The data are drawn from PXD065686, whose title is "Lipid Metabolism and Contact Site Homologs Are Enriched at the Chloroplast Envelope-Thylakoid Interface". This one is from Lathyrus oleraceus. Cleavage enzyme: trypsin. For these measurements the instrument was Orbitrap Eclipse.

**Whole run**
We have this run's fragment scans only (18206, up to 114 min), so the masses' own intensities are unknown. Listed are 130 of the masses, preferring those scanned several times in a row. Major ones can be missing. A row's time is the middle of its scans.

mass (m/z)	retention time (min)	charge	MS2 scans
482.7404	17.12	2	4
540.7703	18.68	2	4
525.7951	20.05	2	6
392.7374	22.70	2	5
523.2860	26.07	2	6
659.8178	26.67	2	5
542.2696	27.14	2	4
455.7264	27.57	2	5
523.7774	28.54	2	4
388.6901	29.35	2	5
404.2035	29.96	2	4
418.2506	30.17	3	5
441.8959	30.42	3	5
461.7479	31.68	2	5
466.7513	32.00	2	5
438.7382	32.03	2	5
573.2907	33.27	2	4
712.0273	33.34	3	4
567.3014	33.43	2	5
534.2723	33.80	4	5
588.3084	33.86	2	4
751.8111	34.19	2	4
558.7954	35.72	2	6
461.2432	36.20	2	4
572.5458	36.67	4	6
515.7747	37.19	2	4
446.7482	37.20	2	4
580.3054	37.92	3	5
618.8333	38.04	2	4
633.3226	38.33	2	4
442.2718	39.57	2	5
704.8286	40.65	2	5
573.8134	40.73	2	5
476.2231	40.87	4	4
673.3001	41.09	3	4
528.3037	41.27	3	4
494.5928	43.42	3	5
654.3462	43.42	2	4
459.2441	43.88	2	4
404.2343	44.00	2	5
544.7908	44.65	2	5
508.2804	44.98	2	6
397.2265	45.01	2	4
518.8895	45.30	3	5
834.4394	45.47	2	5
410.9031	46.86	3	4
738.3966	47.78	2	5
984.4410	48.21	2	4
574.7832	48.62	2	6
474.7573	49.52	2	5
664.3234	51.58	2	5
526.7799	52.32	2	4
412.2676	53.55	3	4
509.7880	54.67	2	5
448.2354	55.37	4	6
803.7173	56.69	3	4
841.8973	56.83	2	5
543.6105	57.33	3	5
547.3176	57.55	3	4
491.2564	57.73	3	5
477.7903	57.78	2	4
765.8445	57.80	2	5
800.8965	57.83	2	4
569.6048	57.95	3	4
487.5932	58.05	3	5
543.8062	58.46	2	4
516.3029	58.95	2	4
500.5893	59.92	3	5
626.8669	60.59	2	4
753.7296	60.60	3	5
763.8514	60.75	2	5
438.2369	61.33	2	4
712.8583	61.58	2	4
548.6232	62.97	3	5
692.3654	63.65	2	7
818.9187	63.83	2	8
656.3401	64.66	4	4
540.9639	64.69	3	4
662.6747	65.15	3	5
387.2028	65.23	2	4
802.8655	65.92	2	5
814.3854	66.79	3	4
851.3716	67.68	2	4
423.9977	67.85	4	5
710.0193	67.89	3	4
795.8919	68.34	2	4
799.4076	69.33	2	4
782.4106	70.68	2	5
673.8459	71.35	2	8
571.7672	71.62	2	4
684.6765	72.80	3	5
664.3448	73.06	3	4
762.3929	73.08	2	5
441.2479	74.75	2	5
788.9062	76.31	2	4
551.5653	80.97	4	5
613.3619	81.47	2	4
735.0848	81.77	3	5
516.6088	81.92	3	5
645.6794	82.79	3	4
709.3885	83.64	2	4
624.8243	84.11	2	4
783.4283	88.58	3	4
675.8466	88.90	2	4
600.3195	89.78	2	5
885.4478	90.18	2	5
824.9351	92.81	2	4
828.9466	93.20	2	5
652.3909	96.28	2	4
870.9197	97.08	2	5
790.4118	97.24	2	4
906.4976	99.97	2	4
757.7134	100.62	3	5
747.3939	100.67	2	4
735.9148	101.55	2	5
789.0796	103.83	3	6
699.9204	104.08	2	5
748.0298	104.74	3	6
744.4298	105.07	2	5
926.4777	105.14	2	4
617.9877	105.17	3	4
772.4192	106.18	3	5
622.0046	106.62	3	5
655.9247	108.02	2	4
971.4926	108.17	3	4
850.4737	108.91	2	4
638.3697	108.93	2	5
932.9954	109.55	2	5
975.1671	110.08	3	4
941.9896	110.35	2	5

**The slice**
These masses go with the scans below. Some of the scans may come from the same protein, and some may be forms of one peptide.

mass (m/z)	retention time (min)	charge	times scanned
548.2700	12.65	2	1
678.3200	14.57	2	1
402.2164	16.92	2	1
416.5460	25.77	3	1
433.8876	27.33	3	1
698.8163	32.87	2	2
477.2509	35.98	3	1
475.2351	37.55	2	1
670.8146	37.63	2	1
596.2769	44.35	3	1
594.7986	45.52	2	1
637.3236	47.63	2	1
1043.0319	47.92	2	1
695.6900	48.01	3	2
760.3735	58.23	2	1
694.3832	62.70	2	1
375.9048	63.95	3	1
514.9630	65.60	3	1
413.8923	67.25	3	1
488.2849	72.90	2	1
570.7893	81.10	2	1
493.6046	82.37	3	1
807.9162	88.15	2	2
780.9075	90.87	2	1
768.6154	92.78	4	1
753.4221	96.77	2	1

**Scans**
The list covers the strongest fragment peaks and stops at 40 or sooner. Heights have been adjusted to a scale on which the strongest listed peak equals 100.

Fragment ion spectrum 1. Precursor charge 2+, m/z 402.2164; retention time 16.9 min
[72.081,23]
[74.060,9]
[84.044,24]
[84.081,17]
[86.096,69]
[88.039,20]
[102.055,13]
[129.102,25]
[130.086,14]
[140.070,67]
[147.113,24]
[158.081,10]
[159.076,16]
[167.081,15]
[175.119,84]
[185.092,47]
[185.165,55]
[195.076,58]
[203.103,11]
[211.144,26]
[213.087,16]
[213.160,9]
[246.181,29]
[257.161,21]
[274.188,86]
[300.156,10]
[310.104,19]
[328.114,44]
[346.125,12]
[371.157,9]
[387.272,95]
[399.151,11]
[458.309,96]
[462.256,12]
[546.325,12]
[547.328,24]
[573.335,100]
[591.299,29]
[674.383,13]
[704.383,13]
Fragment assignments:
y1+ +R: 175.119
y2+ +V: 274.188
y3+ +L: 387.272
y4+ +A: 458.309
y5+ +D: 573.335
y6+ +T: 674.383
b3+ +ETD: 346.125
y2-NH3+: 257.161
b2-H2O+: 213.087
b3-H2O+: 328.114
b4-H2O+: 399.151
a1+: 102.055
a2+: 203.103
internal LV-CO: 185.165
internal LV: 213.160
internal DAL: 300.156
imm. V: 72.081
imm. T: 74.060
imm. E-H2O: 84.044
imm. L/I: 86.096
imm. D: 88.039
What it could be:
1) ETDALVR: confident, 99%

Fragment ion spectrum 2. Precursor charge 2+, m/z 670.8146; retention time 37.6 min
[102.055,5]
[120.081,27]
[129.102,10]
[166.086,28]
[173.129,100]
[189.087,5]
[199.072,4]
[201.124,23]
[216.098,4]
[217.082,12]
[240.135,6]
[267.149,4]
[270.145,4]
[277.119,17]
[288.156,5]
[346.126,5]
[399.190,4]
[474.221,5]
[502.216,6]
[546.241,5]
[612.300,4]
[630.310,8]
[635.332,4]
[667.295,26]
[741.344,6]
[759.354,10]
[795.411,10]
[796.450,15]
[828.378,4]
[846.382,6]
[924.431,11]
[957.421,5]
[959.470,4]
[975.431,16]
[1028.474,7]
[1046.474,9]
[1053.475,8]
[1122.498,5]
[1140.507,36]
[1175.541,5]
Fragment assignments:
y1+ +F: 166.086
y6+: 667.295
y8+ +EK: 924.431
y9+ +E: 1053.475
y10+ +S: 1140.507
b2+ +SL: 201.124
b3+ +S: 288.156
b5+ +EE: 546.241
b9+: 959.470
b11+ +SE: 1175.541
y2-H2O+: 277.119
y10-H2O+: 1122.498
b3-H2O+: 270.145
b4-H2O+: 399.190
a2+: 173.129
internal TS: 189.087
internal SE-H2O: 199.072
internal SE: 217.082
internal SEE: 346.126
internal SEEK: 474.221
internal PTSSE: 502.216
imm. E: 102.055
imm. F: 120.081
What it could be:
1) SLSEEKPTSSEF: confident, 99%

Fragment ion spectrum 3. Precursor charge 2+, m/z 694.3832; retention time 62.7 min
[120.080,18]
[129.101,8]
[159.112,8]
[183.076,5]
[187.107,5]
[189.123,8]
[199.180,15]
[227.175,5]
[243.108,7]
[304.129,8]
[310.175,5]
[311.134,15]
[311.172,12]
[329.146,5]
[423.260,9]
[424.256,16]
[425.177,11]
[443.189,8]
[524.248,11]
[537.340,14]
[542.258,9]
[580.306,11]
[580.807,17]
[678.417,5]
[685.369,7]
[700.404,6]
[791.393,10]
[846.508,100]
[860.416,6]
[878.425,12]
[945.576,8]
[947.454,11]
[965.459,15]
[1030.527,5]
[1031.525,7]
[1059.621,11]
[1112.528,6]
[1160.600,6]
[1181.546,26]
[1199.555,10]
Fragment assignments:
y2+ +YK: 310.175
y3+ +L: 423.260
y6+ +AAI: 678.417
y8+ +PA: 846.508
y9+ +V: 945.576
y10+ +N: 1059.621
b3+ +EAQ: 329.146
b4+ +N: 443.189
b5+ +V: 542.258
y1-H2O+: 129.101
b2-H2O+: 183.076
b3-H2O+: 311.134
b4-H2O+: 425.177
b5-H2O+: 524.248
internal IL-CO: 199.180
internal IL: 227.175
internal QN: 243.108
internal NVP: 311.172
internal PAAAI: 424.256
internal PAAAIL: 537.340
What it could be:
1) EAQNVPAAAILYK: confident, 99%
Likely interfering peptide: KFVEDTASSFSVA, charge 2, m/z 694.34; its peaks: y2+ 189.123, b7+ 791.393, b8+ 878.425, b9+ 965.459, b10+ 1112.528, b11+ 1199.555

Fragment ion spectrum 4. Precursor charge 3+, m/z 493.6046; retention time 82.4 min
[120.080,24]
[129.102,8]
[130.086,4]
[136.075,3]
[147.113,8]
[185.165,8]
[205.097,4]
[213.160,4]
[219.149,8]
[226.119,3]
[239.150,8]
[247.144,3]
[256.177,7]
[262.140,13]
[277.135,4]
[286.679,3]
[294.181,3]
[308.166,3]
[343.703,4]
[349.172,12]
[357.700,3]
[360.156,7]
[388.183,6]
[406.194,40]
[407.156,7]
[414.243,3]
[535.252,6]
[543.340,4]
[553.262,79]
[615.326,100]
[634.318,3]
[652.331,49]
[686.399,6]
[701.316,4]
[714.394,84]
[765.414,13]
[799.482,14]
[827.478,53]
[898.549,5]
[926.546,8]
Fragment assignments:
y1+ +K: 147.113
y2+ +D: 262.140
y3+ +S: 349.172
y4+ +G: 406.194
y5+ +F: 553.262
y5++: 277.135
y6+ +V: 652.331
y7+ +L: 765.414
b2+ +VR: 256.177
b5+ +PFD: 615.326
b5++: 308.166
b6+ +V: 714.394
b6++: 357.700
b7+ +L: 827.478
b7++: 414.243
b8+ +V: 926.546
y1-H2O+: 129.102
y1-NH3+: 130.086
y4-H2O+: 388.183
y5-H2O+: 535.252
y6-H2O+: 634.318
b2-NH3+: 239.150
b2-NH3++: 120.080
a6+: 686.399
a7+: 799.482
a8+: 898.549
internal VL-CO: 185.165
internal FG: 205.097
internal VL: 213.160
internal VF-CO: 219.149
internal VF: 247.144
internal PFD: 360.156
internal FGSD: 407.156
What it could be:
1) VRPFDVLVFGSDK: confident, 99%

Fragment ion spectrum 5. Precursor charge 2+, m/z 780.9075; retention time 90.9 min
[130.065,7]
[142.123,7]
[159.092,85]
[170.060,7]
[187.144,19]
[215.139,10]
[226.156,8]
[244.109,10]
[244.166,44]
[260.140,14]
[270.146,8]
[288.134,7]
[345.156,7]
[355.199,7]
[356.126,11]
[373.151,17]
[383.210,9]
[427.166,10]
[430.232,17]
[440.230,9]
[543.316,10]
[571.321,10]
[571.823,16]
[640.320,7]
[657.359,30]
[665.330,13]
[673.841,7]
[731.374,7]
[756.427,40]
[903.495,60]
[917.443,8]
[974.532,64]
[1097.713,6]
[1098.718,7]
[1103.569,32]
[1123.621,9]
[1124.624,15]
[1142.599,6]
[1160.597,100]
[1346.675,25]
Fragment assignments:
y2+ +PK: 244.166
y4+ +GE: 430.232
y5+ +L: 543.316
y6+ +N: 657.359
y7+ +V: 756.427
y8+ +F: 903.495
y9+ +A: 974.532
y10+ +E: 1103.569
y11+ +G: 1160.597
y12+ +W: 1346.675
y12++: 673.841
b2+ +LT: 215.139
y2-H2O+: 226.156
y3-H2O+: 355.199
y12-NH3++: 665.330
b3-H2O+: 383.210
b4-H2O+: 440.230
a2+: 187.144
internal WG: 244.109
internal TW-CO: 260.140
internal TW: 288.134
internal TWG: 345.156
internal WGE: 373.151
imm. W: 159.092
What it could be:
1) LTWGEAFVNLGEPK: confident, 99%

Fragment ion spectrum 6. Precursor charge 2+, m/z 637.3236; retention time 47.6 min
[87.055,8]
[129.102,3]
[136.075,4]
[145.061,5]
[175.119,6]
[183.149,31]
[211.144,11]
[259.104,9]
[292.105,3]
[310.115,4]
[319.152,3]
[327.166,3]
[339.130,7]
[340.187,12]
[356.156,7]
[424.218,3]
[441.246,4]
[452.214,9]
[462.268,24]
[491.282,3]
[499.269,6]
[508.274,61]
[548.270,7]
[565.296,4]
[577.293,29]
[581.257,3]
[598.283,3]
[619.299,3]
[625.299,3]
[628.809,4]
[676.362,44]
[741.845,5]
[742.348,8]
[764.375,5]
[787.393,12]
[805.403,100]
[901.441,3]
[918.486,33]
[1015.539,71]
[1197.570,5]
Fragment assignments:
y1+ +R: 175.119
y4+ +SSL: 462.268
y5+ +D: 577.293
y6+ +V: 676.362
y7+ +E: 805.403
y8+ +I: 918.486
y9+ +P: 1015.539
y9++: 508.274
y10++ +N: 565.296
b2+ +SG: 145.061
b3+ +N: 259.104
b4+ +P: 356.156
b6+ +IE: 598.283
y7-H2O+: 787.393
y9-H2O++: 499.269
b4-NH3+: 339.130
b5-NH3+: 452.214
b6-NH3+: 581.257
precursor-NH3++: 628.809
internal PI-CO: 183.149
internal PI: 211.144
internal PIE: 340.187
imm. N: 87.055
What it could be:
1) SGNPIEVDSSLR: confident, 99%

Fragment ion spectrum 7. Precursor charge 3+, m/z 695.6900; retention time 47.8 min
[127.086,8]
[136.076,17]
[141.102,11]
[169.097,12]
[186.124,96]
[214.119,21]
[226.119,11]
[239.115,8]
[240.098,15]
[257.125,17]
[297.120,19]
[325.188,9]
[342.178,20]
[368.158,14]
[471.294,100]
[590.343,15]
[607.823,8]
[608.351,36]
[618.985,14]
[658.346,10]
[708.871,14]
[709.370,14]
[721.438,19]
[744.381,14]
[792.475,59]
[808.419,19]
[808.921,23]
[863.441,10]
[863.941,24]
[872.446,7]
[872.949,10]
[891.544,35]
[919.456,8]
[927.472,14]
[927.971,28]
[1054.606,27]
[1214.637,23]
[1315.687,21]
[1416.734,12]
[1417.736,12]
Fragment assignments:
y4+: 471.294
y5+ +H: 608.351
y6+ +L: 721.438
y7+ +A: 792.475
y8+ +V: 891.544
y9+ +Y: 1054.606
y10+ +C(cam): 1214.637
y10++: 607.823
y11+ +T: 1315.687
y11++: 658.346
y12+ +T: 1416.734
y12++: 708.871
y15++ +GAA: 808.419
y16++ +Q: 872.446
b2+ +NV: 214.119
b3+ +Q: 342.178
y16-H2O++: 863.441
y16-NH3++: 863.941
y17-H2O++: 927.472
y17-NH3++: 927.971
a2+: 186.124
internal PQ: 226.119
internal QQ: 257.125
internal PQV: 325.188
imm. Y: 136.076
y12++ isotope: 709.370
y15++ isotope: 808.921
y16++ isotope: 872.949
y12+ isotope: 1417.736
What it could be:
1) NVQQGAATTC(cam)YVALHPQVK: confident, 99%

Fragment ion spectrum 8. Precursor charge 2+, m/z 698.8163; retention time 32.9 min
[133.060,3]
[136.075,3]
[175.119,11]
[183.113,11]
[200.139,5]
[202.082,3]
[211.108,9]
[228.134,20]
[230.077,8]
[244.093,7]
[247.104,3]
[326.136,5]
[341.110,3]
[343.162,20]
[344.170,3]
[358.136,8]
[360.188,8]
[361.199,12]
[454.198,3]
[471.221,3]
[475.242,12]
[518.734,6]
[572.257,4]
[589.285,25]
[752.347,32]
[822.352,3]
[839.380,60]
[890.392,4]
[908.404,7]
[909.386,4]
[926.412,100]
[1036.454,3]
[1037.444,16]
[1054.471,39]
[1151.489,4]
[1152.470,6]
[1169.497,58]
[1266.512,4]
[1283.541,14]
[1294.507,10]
Fragment assignments:
y1+ +R: 175.119
y2+ +W: 361.199
y3+ +N: 475.242
y4+ +N: 589.285
y5+ +Y: 752.347
y6+ +S: 839.380
y7+ +S: 926.412
y8+ +Q: 1054.471
y9+ +D: 1169.497
y10+ +N: 1283.541
b2+ +IN: 228.134
b3+ +D: 343.162
b4+ +Q: 471.221
y2-NH3+: 344.170
y4-NH3+: 572.257
y6-NH3+: 822.352
y7-H2O+: 908.404
y7-NH3+: 909.386
y8-H2O+: 1036.454
y8-NH3+: 1037.444
y8-H2O++: 518.734
y9-H2O+: 1151.489
y9-NH3+: 1152.470
y10-NH3+: 1266.512
b2-NH3+: 211.108
b3-NH3+: 326.136
b4-NH3+: 454.198
a2+: 200.139
internal ND-CO: 202.082
internal ND: 230.077
internal DQ: 244.093
internal NDQ: 358.136
imm. Y: 136.075
What it could be:
1) INDQSSYNNWR: confident, 99%

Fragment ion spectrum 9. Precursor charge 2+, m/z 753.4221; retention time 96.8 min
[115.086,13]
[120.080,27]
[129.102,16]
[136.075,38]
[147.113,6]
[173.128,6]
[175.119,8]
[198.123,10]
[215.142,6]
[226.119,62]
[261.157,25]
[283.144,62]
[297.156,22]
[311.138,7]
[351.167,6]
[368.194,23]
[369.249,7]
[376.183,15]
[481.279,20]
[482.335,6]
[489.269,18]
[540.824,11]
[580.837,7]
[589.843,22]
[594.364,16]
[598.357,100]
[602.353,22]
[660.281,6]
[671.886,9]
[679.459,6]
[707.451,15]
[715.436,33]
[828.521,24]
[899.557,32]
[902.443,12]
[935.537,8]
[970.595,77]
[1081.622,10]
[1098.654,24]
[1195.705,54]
Fragment assignments:
y1+ +K: 147.113
y2+ +N: 261.157
y3+ +D: 376.183
y4+ +L: 489.269
y5+ +L: 602.353
y6+ +L: 715.436
y7+ +I: 828.521
y8+ +A: 899.557
y9+ +A: 970.595
y10+ +Q: 1098.654
y11+ +P: 1195.705
y11++: 598.357
y12++ +F: 671.886
b2+ +YF: 311.138
y1-H2O+: 129.102
y10-NH3+: 1081.622
y10-H2O++: 540.824
y11-NH3++: 589.843
a2+: 283.144
internal PQ-CO: 198.123
internal PQ: 226.119
internal PQA: 297.156
internal PQAA: 368.194
internal AAIL: 369.249
internal PQAAI: 481.279
internal PQAAIL: 594.364
imm. F: 120.080
imm. Y: 136.075
What it could be:
1) YFPQAAILLLDNK: confident, 99%

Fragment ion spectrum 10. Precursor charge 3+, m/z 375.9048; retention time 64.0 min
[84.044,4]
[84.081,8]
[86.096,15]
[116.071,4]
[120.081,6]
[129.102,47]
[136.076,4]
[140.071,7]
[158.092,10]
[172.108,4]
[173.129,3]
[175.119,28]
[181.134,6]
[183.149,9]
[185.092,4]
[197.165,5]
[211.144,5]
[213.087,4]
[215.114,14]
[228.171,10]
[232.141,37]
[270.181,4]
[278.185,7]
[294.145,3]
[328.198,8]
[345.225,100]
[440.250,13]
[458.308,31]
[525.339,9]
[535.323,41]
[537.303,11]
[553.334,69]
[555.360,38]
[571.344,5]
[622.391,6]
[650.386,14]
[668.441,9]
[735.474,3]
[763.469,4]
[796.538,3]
Fragment assignments:
y1+ +R: 175.119
y2+ +G: 232.141
y3+ +L: 345.225
y4+ +L: 458.308
y5+ +P: 555.360
y5++: 278.185
y6+ +L: 668.441
y7+ +K: 796.538
b5+: 571.344
y1-NH3+: 158.092
y2-NH3+: 215.114
y3-NH3+: 328.198
b2-H2O+: 213.087
b4-H2O+: 440.250
b5-H2O+: 553.334
b6-H2O+: 650.386
b7-H2O+: 763.469
internal LP-CO: 183.149
internal LP: 211.144
internal VK: 228.171
imm. E-H2O: 84.044
imm. K-NH3: 84.081
imm. L/I: 86.096
What it could be:
1) ETVKLPLLGR: confident, 99%

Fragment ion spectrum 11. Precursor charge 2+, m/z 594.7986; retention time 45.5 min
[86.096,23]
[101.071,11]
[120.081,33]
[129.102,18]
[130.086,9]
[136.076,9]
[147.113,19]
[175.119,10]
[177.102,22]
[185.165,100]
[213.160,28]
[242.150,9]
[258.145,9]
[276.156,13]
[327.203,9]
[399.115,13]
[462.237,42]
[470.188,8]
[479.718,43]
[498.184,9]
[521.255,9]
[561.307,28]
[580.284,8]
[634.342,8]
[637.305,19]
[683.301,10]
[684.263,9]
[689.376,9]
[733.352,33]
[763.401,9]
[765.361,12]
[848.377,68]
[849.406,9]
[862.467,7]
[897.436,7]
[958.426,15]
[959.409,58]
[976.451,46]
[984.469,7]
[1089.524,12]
Fragment assignments:
y1+ +K: 147.113
y2+ +E: 276.156
y3+ +W: 462.237
y4+ +V: 561.307
y6+ +GD: 733.352
y7+ +D: 848.377
y8+ +Q: 976.451
y9+ +L: 1089.524
b2+ +VL: 213.160
y1-H2O+: 129.102
y1-NH3+: 130.086
y2-H2O+: 258.145
y8-H2O+: 958.426
y8-NH3+: 959.409
y8-H2O++: 479.718
a2+: 185.165
internal LQ: 242.150
imm. L/I: 86.096
imm. Q: 101.071
What it could be:
1) VLQDGDVWEK: confident, 99%

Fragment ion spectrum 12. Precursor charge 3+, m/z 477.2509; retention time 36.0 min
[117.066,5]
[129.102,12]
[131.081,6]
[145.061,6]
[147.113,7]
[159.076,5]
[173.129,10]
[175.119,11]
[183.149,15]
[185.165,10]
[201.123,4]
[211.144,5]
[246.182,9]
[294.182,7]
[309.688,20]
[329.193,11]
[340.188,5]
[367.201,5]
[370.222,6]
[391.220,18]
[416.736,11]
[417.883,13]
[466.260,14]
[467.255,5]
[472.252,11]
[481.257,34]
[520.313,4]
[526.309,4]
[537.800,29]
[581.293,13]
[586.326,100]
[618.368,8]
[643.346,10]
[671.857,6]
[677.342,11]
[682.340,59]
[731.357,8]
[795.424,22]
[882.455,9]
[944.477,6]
Compared with scan 6, this peptide measures about 156.10 Da heavier. Shared peaks include scan 6's b2+ and y1+. Shifted by that mass, divided by the ion's charge: that scan's y4+ to 618.368 (y5+ here), y9++ to 586.326 (y10++ here), y10++ to 643.346 (y11++ here).
Fragment assignments:
y1+ +R: 175.119
y5+: 618.368
y5++: 309.688
y6++ +D: 367.201
y7++ +V: 416.736
y8++ +E: 481.257
y9++ +I: 537.800
y10++ +P: 586.326
y10+++: 391.220
y11++ +N: 643.346
y12++ +G: 671.857
b2+ +SG: 145.061
y8-NH3+: 944.477
y8-H2O++: 472.252
a2+: 117.066
internal SL-CO: 173.129
internal PI-CO: 183.149
internal SL: 201.123
internal PI: 211.144
internal PIE: 340.188
What it could be:
1) SGNPIEVDSSLRR: confident, 99%
Likely interfering peptide: ASITDATFK, charge 2, m/z 477.25; its peaks: y1+ 147.113, b2+ 159.076, y2+ 294.182, y5+ 581.293, y6+ 682.340, y7+ 795.424, y8+ 882.455

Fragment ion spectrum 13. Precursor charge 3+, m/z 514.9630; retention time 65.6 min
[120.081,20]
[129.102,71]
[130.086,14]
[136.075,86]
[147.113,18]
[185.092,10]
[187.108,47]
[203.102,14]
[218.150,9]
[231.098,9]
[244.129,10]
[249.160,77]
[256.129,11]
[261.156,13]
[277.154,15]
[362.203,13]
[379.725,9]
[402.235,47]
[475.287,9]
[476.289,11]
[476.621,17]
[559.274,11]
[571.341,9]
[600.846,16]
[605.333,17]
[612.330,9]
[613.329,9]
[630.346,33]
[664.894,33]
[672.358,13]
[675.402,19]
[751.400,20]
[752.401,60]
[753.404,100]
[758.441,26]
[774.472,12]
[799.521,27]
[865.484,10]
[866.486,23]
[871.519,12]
Fragment assignments:
y1+ +K: 147.113
y2+ +A: 218.150
y4+ +PS: 402.235
y6+ +DI: 630.346
y7+ +K: 758.441
y7++: 379.725
y8+ +L: 871.519
y11++ +DTI: 600.846
y12++ +K: 664.894
y13+++ +V: 476.621
b5+: 559.274
b6+ +I: 672.358
y1-H2O+: 129.102
y1-NH3+: 130.086
y5-H2O++: 249.160
y6-H2O+: 612.330
a2+: 187.108
internal PSA: 256.129
What it could be:
1) DVKDTILKDIPSAK: confident, 99%

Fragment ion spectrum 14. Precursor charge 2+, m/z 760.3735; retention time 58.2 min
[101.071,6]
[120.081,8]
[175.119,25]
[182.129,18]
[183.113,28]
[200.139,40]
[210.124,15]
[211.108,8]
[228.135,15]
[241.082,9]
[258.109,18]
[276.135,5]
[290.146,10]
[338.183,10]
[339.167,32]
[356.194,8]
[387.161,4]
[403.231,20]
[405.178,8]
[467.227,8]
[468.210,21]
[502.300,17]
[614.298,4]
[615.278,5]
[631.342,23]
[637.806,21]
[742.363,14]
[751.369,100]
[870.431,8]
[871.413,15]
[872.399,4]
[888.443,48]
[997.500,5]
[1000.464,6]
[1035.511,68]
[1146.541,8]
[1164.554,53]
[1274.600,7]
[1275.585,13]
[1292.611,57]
Fragment assignments:
y1+ +R: 175.119
y2+ +D: 290.146
y3+ +L: 403.231
y4+ +V: 502.300
y5+ +E: 631.342
y7+ +QE: 888.443
y8+ +F: 1035.511
y9+ +E: 1164.554
y10+ +Q: 1292.611
b2+ +QV: 228.135
b3+ +Q: 356.194
y7-H2O+: 870.431
y7-NH3+: 871.413
y9-H2O+: 1146.541
y10-H2O+: 1274.600
y10-NH3+: 1275.585
y10-H2O++: 637.806
b2-H2O+: 210.124
b2-NH3+: 211.108
b3-H2O+: 338.183
b3-NH3+: 339.167
b4-H2O+: 467.227
b4-NH3+: 468.210
b5-H2O+: 614.298
b5-NH3+: 615.278
a1+: 101.071
a2+: 200.139
precursor-H2O++: 751.369
internal QE: 258.109
internal FQ: 276.135
internal QEF: 405.178
imm. F: 120.081
What it could be:
1) QVQEFQEEVLDR: confident, 99%

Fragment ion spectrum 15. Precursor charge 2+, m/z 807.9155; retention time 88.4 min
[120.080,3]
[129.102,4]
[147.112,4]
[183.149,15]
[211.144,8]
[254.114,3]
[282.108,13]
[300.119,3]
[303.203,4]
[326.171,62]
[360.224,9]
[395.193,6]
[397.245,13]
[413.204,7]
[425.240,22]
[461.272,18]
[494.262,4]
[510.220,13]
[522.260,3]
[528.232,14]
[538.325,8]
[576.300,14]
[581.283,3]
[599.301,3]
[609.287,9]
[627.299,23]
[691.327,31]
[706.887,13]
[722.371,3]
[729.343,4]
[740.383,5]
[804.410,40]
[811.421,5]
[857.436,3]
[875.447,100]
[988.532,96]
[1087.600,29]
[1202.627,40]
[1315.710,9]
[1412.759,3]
Fragment assignments: nothing assigned
What it could be: not identified

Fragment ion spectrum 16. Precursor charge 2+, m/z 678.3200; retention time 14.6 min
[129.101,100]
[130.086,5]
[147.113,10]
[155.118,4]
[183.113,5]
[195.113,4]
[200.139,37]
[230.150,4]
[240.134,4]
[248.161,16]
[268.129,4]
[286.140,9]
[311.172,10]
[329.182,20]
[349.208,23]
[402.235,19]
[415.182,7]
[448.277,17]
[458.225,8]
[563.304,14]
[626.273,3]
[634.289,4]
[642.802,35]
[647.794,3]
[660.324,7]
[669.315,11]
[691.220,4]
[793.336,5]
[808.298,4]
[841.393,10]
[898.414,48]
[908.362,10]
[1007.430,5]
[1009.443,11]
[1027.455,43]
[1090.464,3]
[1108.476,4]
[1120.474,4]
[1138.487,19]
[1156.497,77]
Fragment assignments:
y1+ +K: 147.113
y2+ +T: 248.161
y3+ +T: 349.208
y4+ +V: 448.277
y5+ +D: 563.304
y7+ +YD: 841.393
y8+ +G: 898.414
y9+ +E: 1027.455
y10+ +E: 1156.497
y11++ +K: 642.802
b2+ +AK: 200.139
b3+ +E: 329.182
b4+ +E: 458.225
b7+ +GYD: 793.336
b8+ +D: 908.362
b9+ +V: 1007.430
b10+ +T: 1108.476
y1-H2O+: 129.101
y1-NH3+: 130.086
y2-H2O+: 230.150
y6-H2O+: 660.324
y9-H2O+: 1009.443
y10-H2O+: 1138.487
y11-NH3++: 634.289
b2-NH3+: 183.113
b3-H2O+: 311.172
b10-H2O+: 1090.464
precursor-H2O++: 669.315
What it could be:
1) AKEEGYDDVTTK: confident, 99%

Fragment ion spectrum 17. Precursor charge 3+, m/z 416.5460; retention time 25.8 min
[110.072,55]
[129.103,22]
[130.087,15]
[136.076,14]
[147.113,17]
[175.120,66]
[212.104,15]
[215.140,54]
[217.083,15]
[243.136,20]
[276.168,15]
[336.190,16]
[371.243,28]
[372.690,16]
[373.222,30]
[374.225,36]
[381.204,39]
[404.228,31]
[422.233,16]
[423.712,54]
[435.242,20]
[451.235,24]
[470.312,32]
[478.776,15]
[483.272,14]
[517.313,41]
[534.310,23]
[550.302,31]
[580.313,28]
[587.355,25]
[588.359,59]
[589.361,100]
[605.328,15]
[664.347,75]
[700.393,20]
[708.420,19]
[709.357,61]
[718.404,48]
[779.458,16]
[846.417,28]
Fragment assignments:
y1+ +R: 175.120
y3+ +LM(ox): 435.242
y4+ +V: 534.310
y5++ +H: 336.190
y7++ +AT: 422.233
y8++ +L: 478.776
y3-CH4SO+: 371.243
y4-CH4SO+: 470.312
y6-CH4SO+: 708.420
y7-CH4SO+: 779.458
imm. H: 110.072
What it could be:
1) GSM(ox)LATHVLM(ox)R: confident, 99%

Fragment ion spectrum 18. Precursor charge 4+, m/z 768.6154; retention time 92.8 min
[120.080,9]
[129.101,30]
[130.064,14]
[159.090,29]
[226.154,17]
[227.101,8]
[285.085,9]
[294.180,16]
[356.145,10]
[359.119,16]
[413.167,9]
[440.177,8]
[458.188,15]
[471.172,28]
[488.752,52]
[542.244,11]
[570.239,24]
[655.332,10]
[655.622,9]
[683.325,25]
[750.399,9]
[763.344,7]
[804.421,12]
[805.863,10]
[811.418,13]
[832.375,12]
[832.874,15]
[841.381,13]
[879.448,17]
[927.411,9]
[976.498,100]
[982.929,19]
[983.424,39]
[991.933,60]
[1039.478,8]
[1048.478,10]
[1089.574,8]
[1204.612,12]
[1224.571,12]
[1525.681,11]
Fragment assignments:
y2+ +KF: 294.180
y6+: 750.399
y8+ +PE: 976.498
y8++: 488.752
y9+ +L: 1089.574
y10+ +D: 1204.612
b3+ +QDD: 359.119
b4+ +V: 458.188
b6+ +PK: 683.325
b8+ +PV: 879.448
b14++: 805.863
b15++ +A: 841.381
b17++ +WD: 991.933
b18++ +L: 1048.478
b4-H2O+: 440.177
b15-H2O++: 832.375
b15-NH3++: 832.874
b17-H2O++: 982.929
b17-NH3++: 983.424
b18-H2O++: 1039.478
internal PK: 226.154
internal PE: 227.101
internal PEE: 356.145
internal PEED: 471.172
internal PEEDV: 570.239
imm. F: 120.080
imm. W: 159.090
What it could be:
1) QDDVPKPVKEEDDDAWDLPEEDVLKF: fairly confident, 90%

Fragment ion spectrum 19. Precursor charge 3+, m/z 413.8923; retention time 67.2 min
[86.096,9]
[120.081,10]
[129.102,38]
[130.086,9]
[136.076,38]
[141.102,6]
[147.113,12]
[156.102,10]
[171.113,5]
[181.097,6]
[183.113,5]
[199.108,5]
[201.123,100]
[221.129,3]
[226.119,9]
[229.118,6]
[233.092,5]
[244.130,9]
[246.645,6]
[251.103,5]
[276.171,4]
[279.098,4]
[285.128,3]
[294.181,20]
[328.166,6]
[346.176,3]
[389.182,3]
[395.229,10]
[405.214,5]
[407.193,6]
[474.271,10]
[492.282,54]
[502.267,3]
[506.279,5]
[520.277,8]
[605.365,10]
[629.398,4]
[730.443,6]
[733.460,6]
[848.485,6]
Fragment assignments:
y1+ +K: 147.113
y2+ +F: 294.181
y3+ +T: 395.229
y4+ +P: 492.282
y4++: 246.645
y5+ +I: 605.365
y6+ +K: 733.460
y7+ +D: 848.485
y8++ +Y: 506.279
b2+ +DI: 229.118
y1-H2O+: 129.102
y1-NH3+: 130.086
y2-H2O+: 276.171
y4-H2O+: 474.271
a2+: 201.123
internal PT-CO: 171.113
internal PT-H2O: 181.097
internal PT: 199.108
internal DK: 244.130
internal YD-CO: 251.103
internal YD: 279.098
internal PTF-H2O: 328.166
internal PTF: 346.176
internal YDK: 407.193
internal IYDK: 520.277
imm. L/I: 86.096
imm. F: 120.081
imm. Y: 136.076
What it could be:
1) DIYDKIPTFK: confident, 99%

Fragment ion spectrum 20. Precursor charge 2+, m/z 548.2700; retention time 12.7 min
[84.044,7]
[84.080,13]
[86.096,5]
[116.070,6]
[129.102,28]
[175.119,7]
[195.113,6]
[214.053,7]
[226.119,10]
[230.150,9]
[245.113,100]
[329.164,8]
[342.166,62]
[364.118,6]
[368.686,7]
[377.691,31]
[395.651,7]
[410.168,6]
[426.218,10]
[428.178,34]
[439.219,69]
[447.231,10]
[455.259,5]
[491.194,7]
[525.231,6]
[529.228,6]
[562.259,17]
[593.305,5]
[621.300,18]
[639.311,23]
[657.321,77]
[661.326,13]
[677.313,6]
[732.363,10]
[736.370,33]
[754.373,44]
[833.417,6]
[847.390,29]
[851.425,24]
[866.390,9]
Fragment assignments:
y2+ +PE: 245.113
y3+ +P: 342.166
y4+ +P: 439.219
y8+: 866.390
b2+ +KT: 230.150
b4+ +PQ: 455.259
b6+ +SD: 657.321
b6++: 329.164
b7+ +P: 754.373
b7++: 377.691
b8+ +P: 851.425
b8++: 426.218
b6-H2O+: 639.311
b7-H2O+: 736.370
b7-H2O++: 368.686
b8-H2O+: 833.417
internal PP: 195.113
internal PQ: 226.119
internal PQSD: 428.178
internal PQSDP: 525.231
imm. E-H2O: 84.044
imm. K-NH3: 84.080
What it could be:
1) KTPQSDPPPE: confident, 99%

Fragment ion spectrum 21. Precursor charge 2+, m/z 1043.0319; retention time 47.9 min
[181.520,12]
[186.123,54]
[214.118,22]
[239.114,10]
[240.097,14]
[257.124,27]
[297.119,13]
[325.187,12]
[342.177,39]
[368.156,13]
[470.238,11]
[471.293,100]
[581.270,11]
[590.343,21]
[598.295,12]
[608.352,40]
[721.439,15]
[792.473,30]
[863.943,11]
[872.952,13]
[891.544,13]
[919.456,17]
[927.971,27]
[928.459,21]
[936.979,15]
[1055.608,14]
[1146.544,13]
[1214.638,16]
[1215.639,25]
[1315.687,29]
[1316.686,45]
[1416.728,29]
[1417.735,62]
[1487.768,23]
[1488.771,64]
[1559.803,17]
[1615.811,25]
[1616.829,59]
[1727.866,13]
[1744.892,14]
The same neutral mass as scan 7, at another charge and at about the same time. The peaks in common include that scan's y4+, y5+, y6+, y7+, y8+, y10+, y11+ and y12+.
Fragment assignments:
y4+: 471.293
y5+ +H: 608.352
y6+ +L: 721.439
y7+ +A: 792.473
y8+ +V: 891.544
y10+ +C(cam)Y: 1214.638
y11+ +T: 1315.687
y12+ +T: 1416.728
y13+ +A: 1487.768
b2+ +NV: 214.118
b3+ +Q: 342.177
b4+ +Q: 470.238
b6+ +GA: 598.295
y16-NH3++: 863.943
y17-NH3++: 927.971
b6-NH3+: 581.270
a2+: 186.123
internal QQ: 257.124
internal PQV: 325.187
y11+ isotope: 1316.686
What it could be:
1) NVQQGAATTC(cam)YVALHPQVK: confident, 99%

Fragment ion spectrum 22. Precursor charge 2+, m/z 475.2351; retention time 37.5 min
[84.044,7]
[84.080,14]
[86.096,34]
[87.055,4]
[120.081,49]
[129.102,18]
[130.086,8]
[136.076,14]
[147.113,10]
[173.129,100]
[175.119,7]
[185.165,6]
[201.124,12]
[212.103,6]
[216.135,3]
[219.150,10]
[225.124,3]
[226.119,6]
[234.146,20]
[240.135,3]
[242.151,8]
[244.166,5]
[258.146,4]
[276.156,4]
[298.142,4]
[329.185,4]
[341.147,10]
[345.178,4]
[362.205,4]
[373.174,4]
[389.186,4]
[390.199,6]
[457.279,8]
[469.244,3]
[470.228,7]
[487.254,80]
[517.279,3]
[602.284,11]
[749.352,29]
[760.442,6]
Fragment assignments:
y1+ +K: 147.113
y2+ +E: 276.156
y3+ +N: 390.199
y4+ +P: 487.254
y5+ +D: 602.284
y6+ +F: 749.352
b2+ +SL: 201.124
y1-H2O+: 129.102
y1-NH3+: 130.086
y2-H2O+: 258.146
y3-NH3+: 373.174
y4-H2O+: 469.244
y4-NH3+: 470.228
a2+: 173.129
internal PN: 212.103
internal PNE: 341.147
imm. E-H2O: 84.044
imm. K-NH3: 84.080
imm. L/I: 86.096
imm. N: 87.055
imm. F: 120.081
What it could be:
1) SLFDPNEK: confident, 99%

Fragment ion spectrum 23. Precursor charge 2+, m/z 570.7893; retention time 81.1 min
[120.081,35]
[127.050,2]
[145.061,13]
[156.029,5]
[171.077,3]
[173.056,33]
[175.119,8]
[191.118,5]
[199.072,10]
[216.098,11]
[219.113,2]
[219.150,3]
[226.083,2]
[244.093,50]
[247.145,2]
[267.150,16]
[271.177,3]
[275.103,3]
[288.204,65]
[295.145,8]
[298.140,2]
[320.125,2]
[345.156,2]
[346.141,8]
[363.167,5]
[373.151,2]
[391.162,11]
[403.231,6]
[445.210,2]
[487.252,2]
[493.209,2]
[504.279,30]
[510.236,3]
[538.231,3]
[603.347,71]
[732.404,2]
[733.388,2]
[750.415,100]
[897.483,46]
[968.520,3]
Fragment assignments:
y1+ +R: 175.119
y2+ +L: 288.204
y3+ +D: 403.231
y4+ +T: 504.279
y5+ +V: 603.347
y6+ +F: 750.415
y7+ +F: 897.483
y8+ +A: 968.520
b2+ +DG: 173.056
b3+ +A: 244.093
b4+ +F: 391.162
b5+ +F: 538.231
y2-NH3+: 271.177
y4-NH3+: 487.252
y6-H2O+: 732.404
y6-NH3+: 733.388
b3-H2O+: 226.083
b4-H2O+: 373.151
a2+: 145.061
a3+: 216.098
a4+: 363.167
a5+: 510.236
internal AF-CO: 191.118
internal AF: 219.113
internal FV-CO: 219.150
internal FV: 247.145
internal FF-CO: 267.150
internal FF: 295.145
imm. F: 120.081
What it could be:
1) DGAFFVTDLR: confident, 99%

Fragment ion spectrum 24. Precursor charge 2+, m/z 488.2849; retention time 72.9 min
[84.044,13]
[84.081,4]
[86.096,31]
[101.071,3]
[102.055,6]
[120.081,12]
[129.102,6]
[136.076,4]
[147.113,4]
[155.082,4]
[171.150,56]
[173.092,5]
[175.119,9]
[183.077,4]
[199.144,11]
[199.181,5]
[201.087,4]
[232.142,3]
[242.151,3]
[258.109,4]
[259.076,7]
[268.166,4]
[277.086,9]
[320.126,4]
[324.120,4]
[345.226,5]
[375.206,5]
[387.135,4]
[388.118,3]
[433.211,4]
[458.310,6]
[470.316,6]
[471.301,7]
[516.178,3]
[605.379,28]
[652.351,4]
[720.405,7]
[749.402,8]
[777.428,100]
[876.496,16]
Fragment assignments:
y1+ +R: 175.119
y2+ +G: 232.142
y3+ +L: 345.226
y4+ +L: 458.310
y5+ +F: 605.379
y6+ +D: 720.405
y7+ +G: 777.428
y8+ +V: 876.496
b2+ +VV: 199.144
a2+: 171.150
internal GDF: 320.126
internal GDFL: 433.211
imm. L/I: 86.096
imm. F: 120.081
What it could be:
1) VVGDFLLGR: confident, 99%

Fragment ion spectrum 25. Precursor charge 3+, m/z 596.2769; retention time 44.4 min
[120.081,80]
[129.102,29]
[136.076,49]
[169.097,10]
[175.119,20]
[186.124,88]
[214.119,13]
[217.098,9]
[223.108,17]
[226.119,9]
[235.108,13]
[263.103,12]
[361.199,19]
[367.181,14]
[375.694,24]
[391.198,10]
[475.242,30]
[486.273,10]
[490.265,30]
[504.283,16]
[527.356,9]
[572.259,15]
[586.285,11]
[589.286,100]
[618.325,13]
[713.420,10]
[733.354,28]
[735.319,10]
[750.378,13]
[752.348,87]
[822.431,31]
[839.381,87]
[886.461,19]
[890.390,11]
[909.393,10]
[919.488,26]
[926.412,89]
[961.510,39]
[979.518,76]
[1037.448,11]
Relative to scan 8, the neutral mass is about 390.19 Da heavier. Recurring here: that scan's y1+, y2+, y3+, y4+, y5+, y6+ and y7+. Shifted by that mass: scan 8's b2+ to 618.325 (b5+ here), b3+ to 733.354 (b6+ here).
Fragment assignments:
y1+ +R: 175.119
y2+ +W: 361.199
y3+ +N: 475.242
y4+ +N: 589.286
y5+ +Y: 752.348
y6+ +S: 839.381
y7+ +S: 926.412
b2+ +FD: 263.103
b3+ +K: 391.198
b4+ +I: 504.283
b5+ +N: 618.325
b6+ +D: 733.354
b6++: 367.181
y4-NH3+: 572.259
y5-NH3+: 735.319
y7-NH3+: 909.393
y8-NH3+: 1037.448
b4-H2O+: 486.273
a2+: 235.108
imm. F: 120.081
imm. Y: 136.076
What it could be:
1) FDKINDQSSYNNWR: confident, 99%

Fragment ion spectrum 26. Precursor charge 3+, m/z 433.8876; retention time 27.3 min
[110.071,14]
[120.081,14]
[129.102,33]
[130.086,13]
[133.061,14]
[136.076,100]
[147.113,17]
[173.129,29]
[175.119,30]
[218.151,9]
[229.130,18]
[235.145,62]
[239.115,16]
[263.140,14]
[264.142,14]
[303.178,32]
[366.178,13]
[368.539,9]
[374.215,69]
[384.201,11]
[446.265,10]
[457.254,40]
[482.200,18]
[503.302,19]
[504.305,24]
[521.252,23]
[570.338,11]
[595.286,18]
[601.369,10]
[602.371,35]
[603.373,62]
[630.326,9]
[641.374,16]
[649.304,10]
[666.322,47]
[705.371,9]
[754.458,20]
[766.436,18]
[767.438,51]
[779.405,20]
Fragment assignments:
y1+ +R: 175.119
y3+ +GA: 303.178
y4+ +A: 374.215
y5+ +M(ox): 521.252
y7+ +AL: 705.371
b4+: 482.200
b5+ +L: 595.286
b6+ +A: 666.322
b7+ +L: 779.405
y2-NH3+: 229.130
y5-CH4SO+: 457.254
y6-CH4SO+: 570.338
y7-CH4SO+: 641.374
y8-CH4SO+: 754.458
imm. H: 110.071
What it could be:
1) DQTHLALM(ox)AGAR: confident, 99%

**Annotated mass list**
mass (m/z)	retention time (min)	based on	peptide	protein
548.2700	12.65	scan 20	KTPQSDPPPE	Lipocalin/cytosolic fatty-acid binding domain-containing protein (A0A9D4X6Z1)
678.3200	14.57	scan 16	AKEEGYDDVTTK	Lipocalin/cytosolic fatty-acid binding domain-containing protein (A0A9D4X6Z1)
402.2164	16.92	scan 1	ETDALVR	CAAX prenyl protease 2/Lysostaphin resistance protein A-like domain-containing protein (A0A9D4XGP5)
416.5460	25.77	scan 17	GSM(ox)LATHVLM(ox)R	NTF2-like domain-containing protein (A0A9D4WEY6)
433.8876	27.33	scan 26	DQTHLALM(ox)AGAR	Uncharacterized protein (A0A9D5AAH8)
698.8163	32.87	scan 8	INDQSSYNNWR	TIC32
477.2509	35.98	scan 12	SGNPIEVDSSLRR	Zeaxanthin epoxidase, chloroplastic (A0A9D4XFT2)
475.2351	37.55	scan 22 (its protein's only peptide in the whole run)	SLFDPNEK	Uncharacterized protein (A0A9D4WG32) (rests on one peptide)
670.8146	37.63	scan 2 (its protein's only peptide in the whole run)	SLSEEKPTSSEF	peptidylprolyl isomerase (A0A9D4XL02) (rests on one peptide)
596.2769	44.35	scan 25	FDKINDQSSYNNWR	TIC32
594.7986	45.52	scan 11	VLQDGDVWEK	coproporphyrinogen oxidase (A0A9D4Y9E5)
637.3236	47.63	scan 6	SGNPIEVDSSLR	Zeaxanthin epoxidase, chloroplastic (A0A9D4XFT2)
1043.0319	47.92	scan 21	NVQQGAATTC(cam)YVALHPQVK	TIC32
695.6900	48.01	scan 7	NVQQGAATTC(cam)YVALHPQVK	TIC32
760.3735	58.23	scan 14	QVQEFQEEVLDR	Uncharacterized protein (A0A9D4VX45)
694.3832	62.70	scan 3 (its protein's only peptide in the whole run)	EAQNVPAAAILYK	Malonyl-CoA:ACP transacylase (MAT) domain-containing protein (A0A9D4WU58) (rests on one peptide)
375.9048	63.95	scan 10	ETVKLPLLGR	NTF2-like domain-containing protein (A0A9D4WEY6)
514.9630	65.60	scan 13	DVKDTILKDIPSAK	TIC32
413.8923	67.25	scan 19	DIYDKIPTFK	Zeaxanthin epoxidase, chloroplastic (A0A9D4XFT2)
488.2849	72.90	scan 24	VVGDFLLGR	SOUL heme-binding family protein (A0A9D4VYD1)
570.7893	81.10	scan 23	DGAFFVTDLR	Zeaxanthin epoxidase, chloroplastic (A0A9D4XFT2)
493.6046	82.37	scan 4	VRPFDVLVFGSDK	Zeaxanthin epoxidase, chloroplastic (A0A9D4XFT2)
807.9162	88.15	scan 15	unknown	-
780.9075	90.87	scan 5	LTWGEAFVNLGEPK	superoxide dismutase (A0A9D4WUN8)
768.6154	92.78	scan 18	QDDVPKPVKEEDDDAWDLPEEDVLKF	Uncharacterized protein (A0A9D5B5W8)
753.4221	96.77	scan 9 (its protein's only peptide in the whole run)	YFPQAAILLLDNK	MPN domain-containing protein (A0A9D4Y6M4) (rests on one peptide)

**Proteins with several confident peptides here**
- Scans 4, 6, 12, 19 and 23: 5 peptides of Zeaxanthin epoxidase, chloroplastic (KIW84_042651, A0A9D4XFT2). These scans cover residues 354-363, 411-423, 592-601 and 626-638 of its 664 residues.
- Scans 7, 8, 13, 21 and 25: 4 peptides of Short-chain dehydrogenase TIC 32, chloroplastic (TIC32, Q6RVV4). These scans cover residues 69-82, 184-197 and 259-277 of its 316 residues.
- Scans 10 and 17: 2 peptides of NTF2-like domain-containing protein (KIW84_064664, A0A9D4WEY6). These scans cover residues 169-178 and 186-196 of its 203 residues.
- Scans 16 and 20: 2 peptides of Lipocalin/cytosolic fatty-acid binding domain-containing protein (KIW84_040232, A0A9D4X6Z1). These scans cover residues 147-158 and 161-170 of its 170 residues.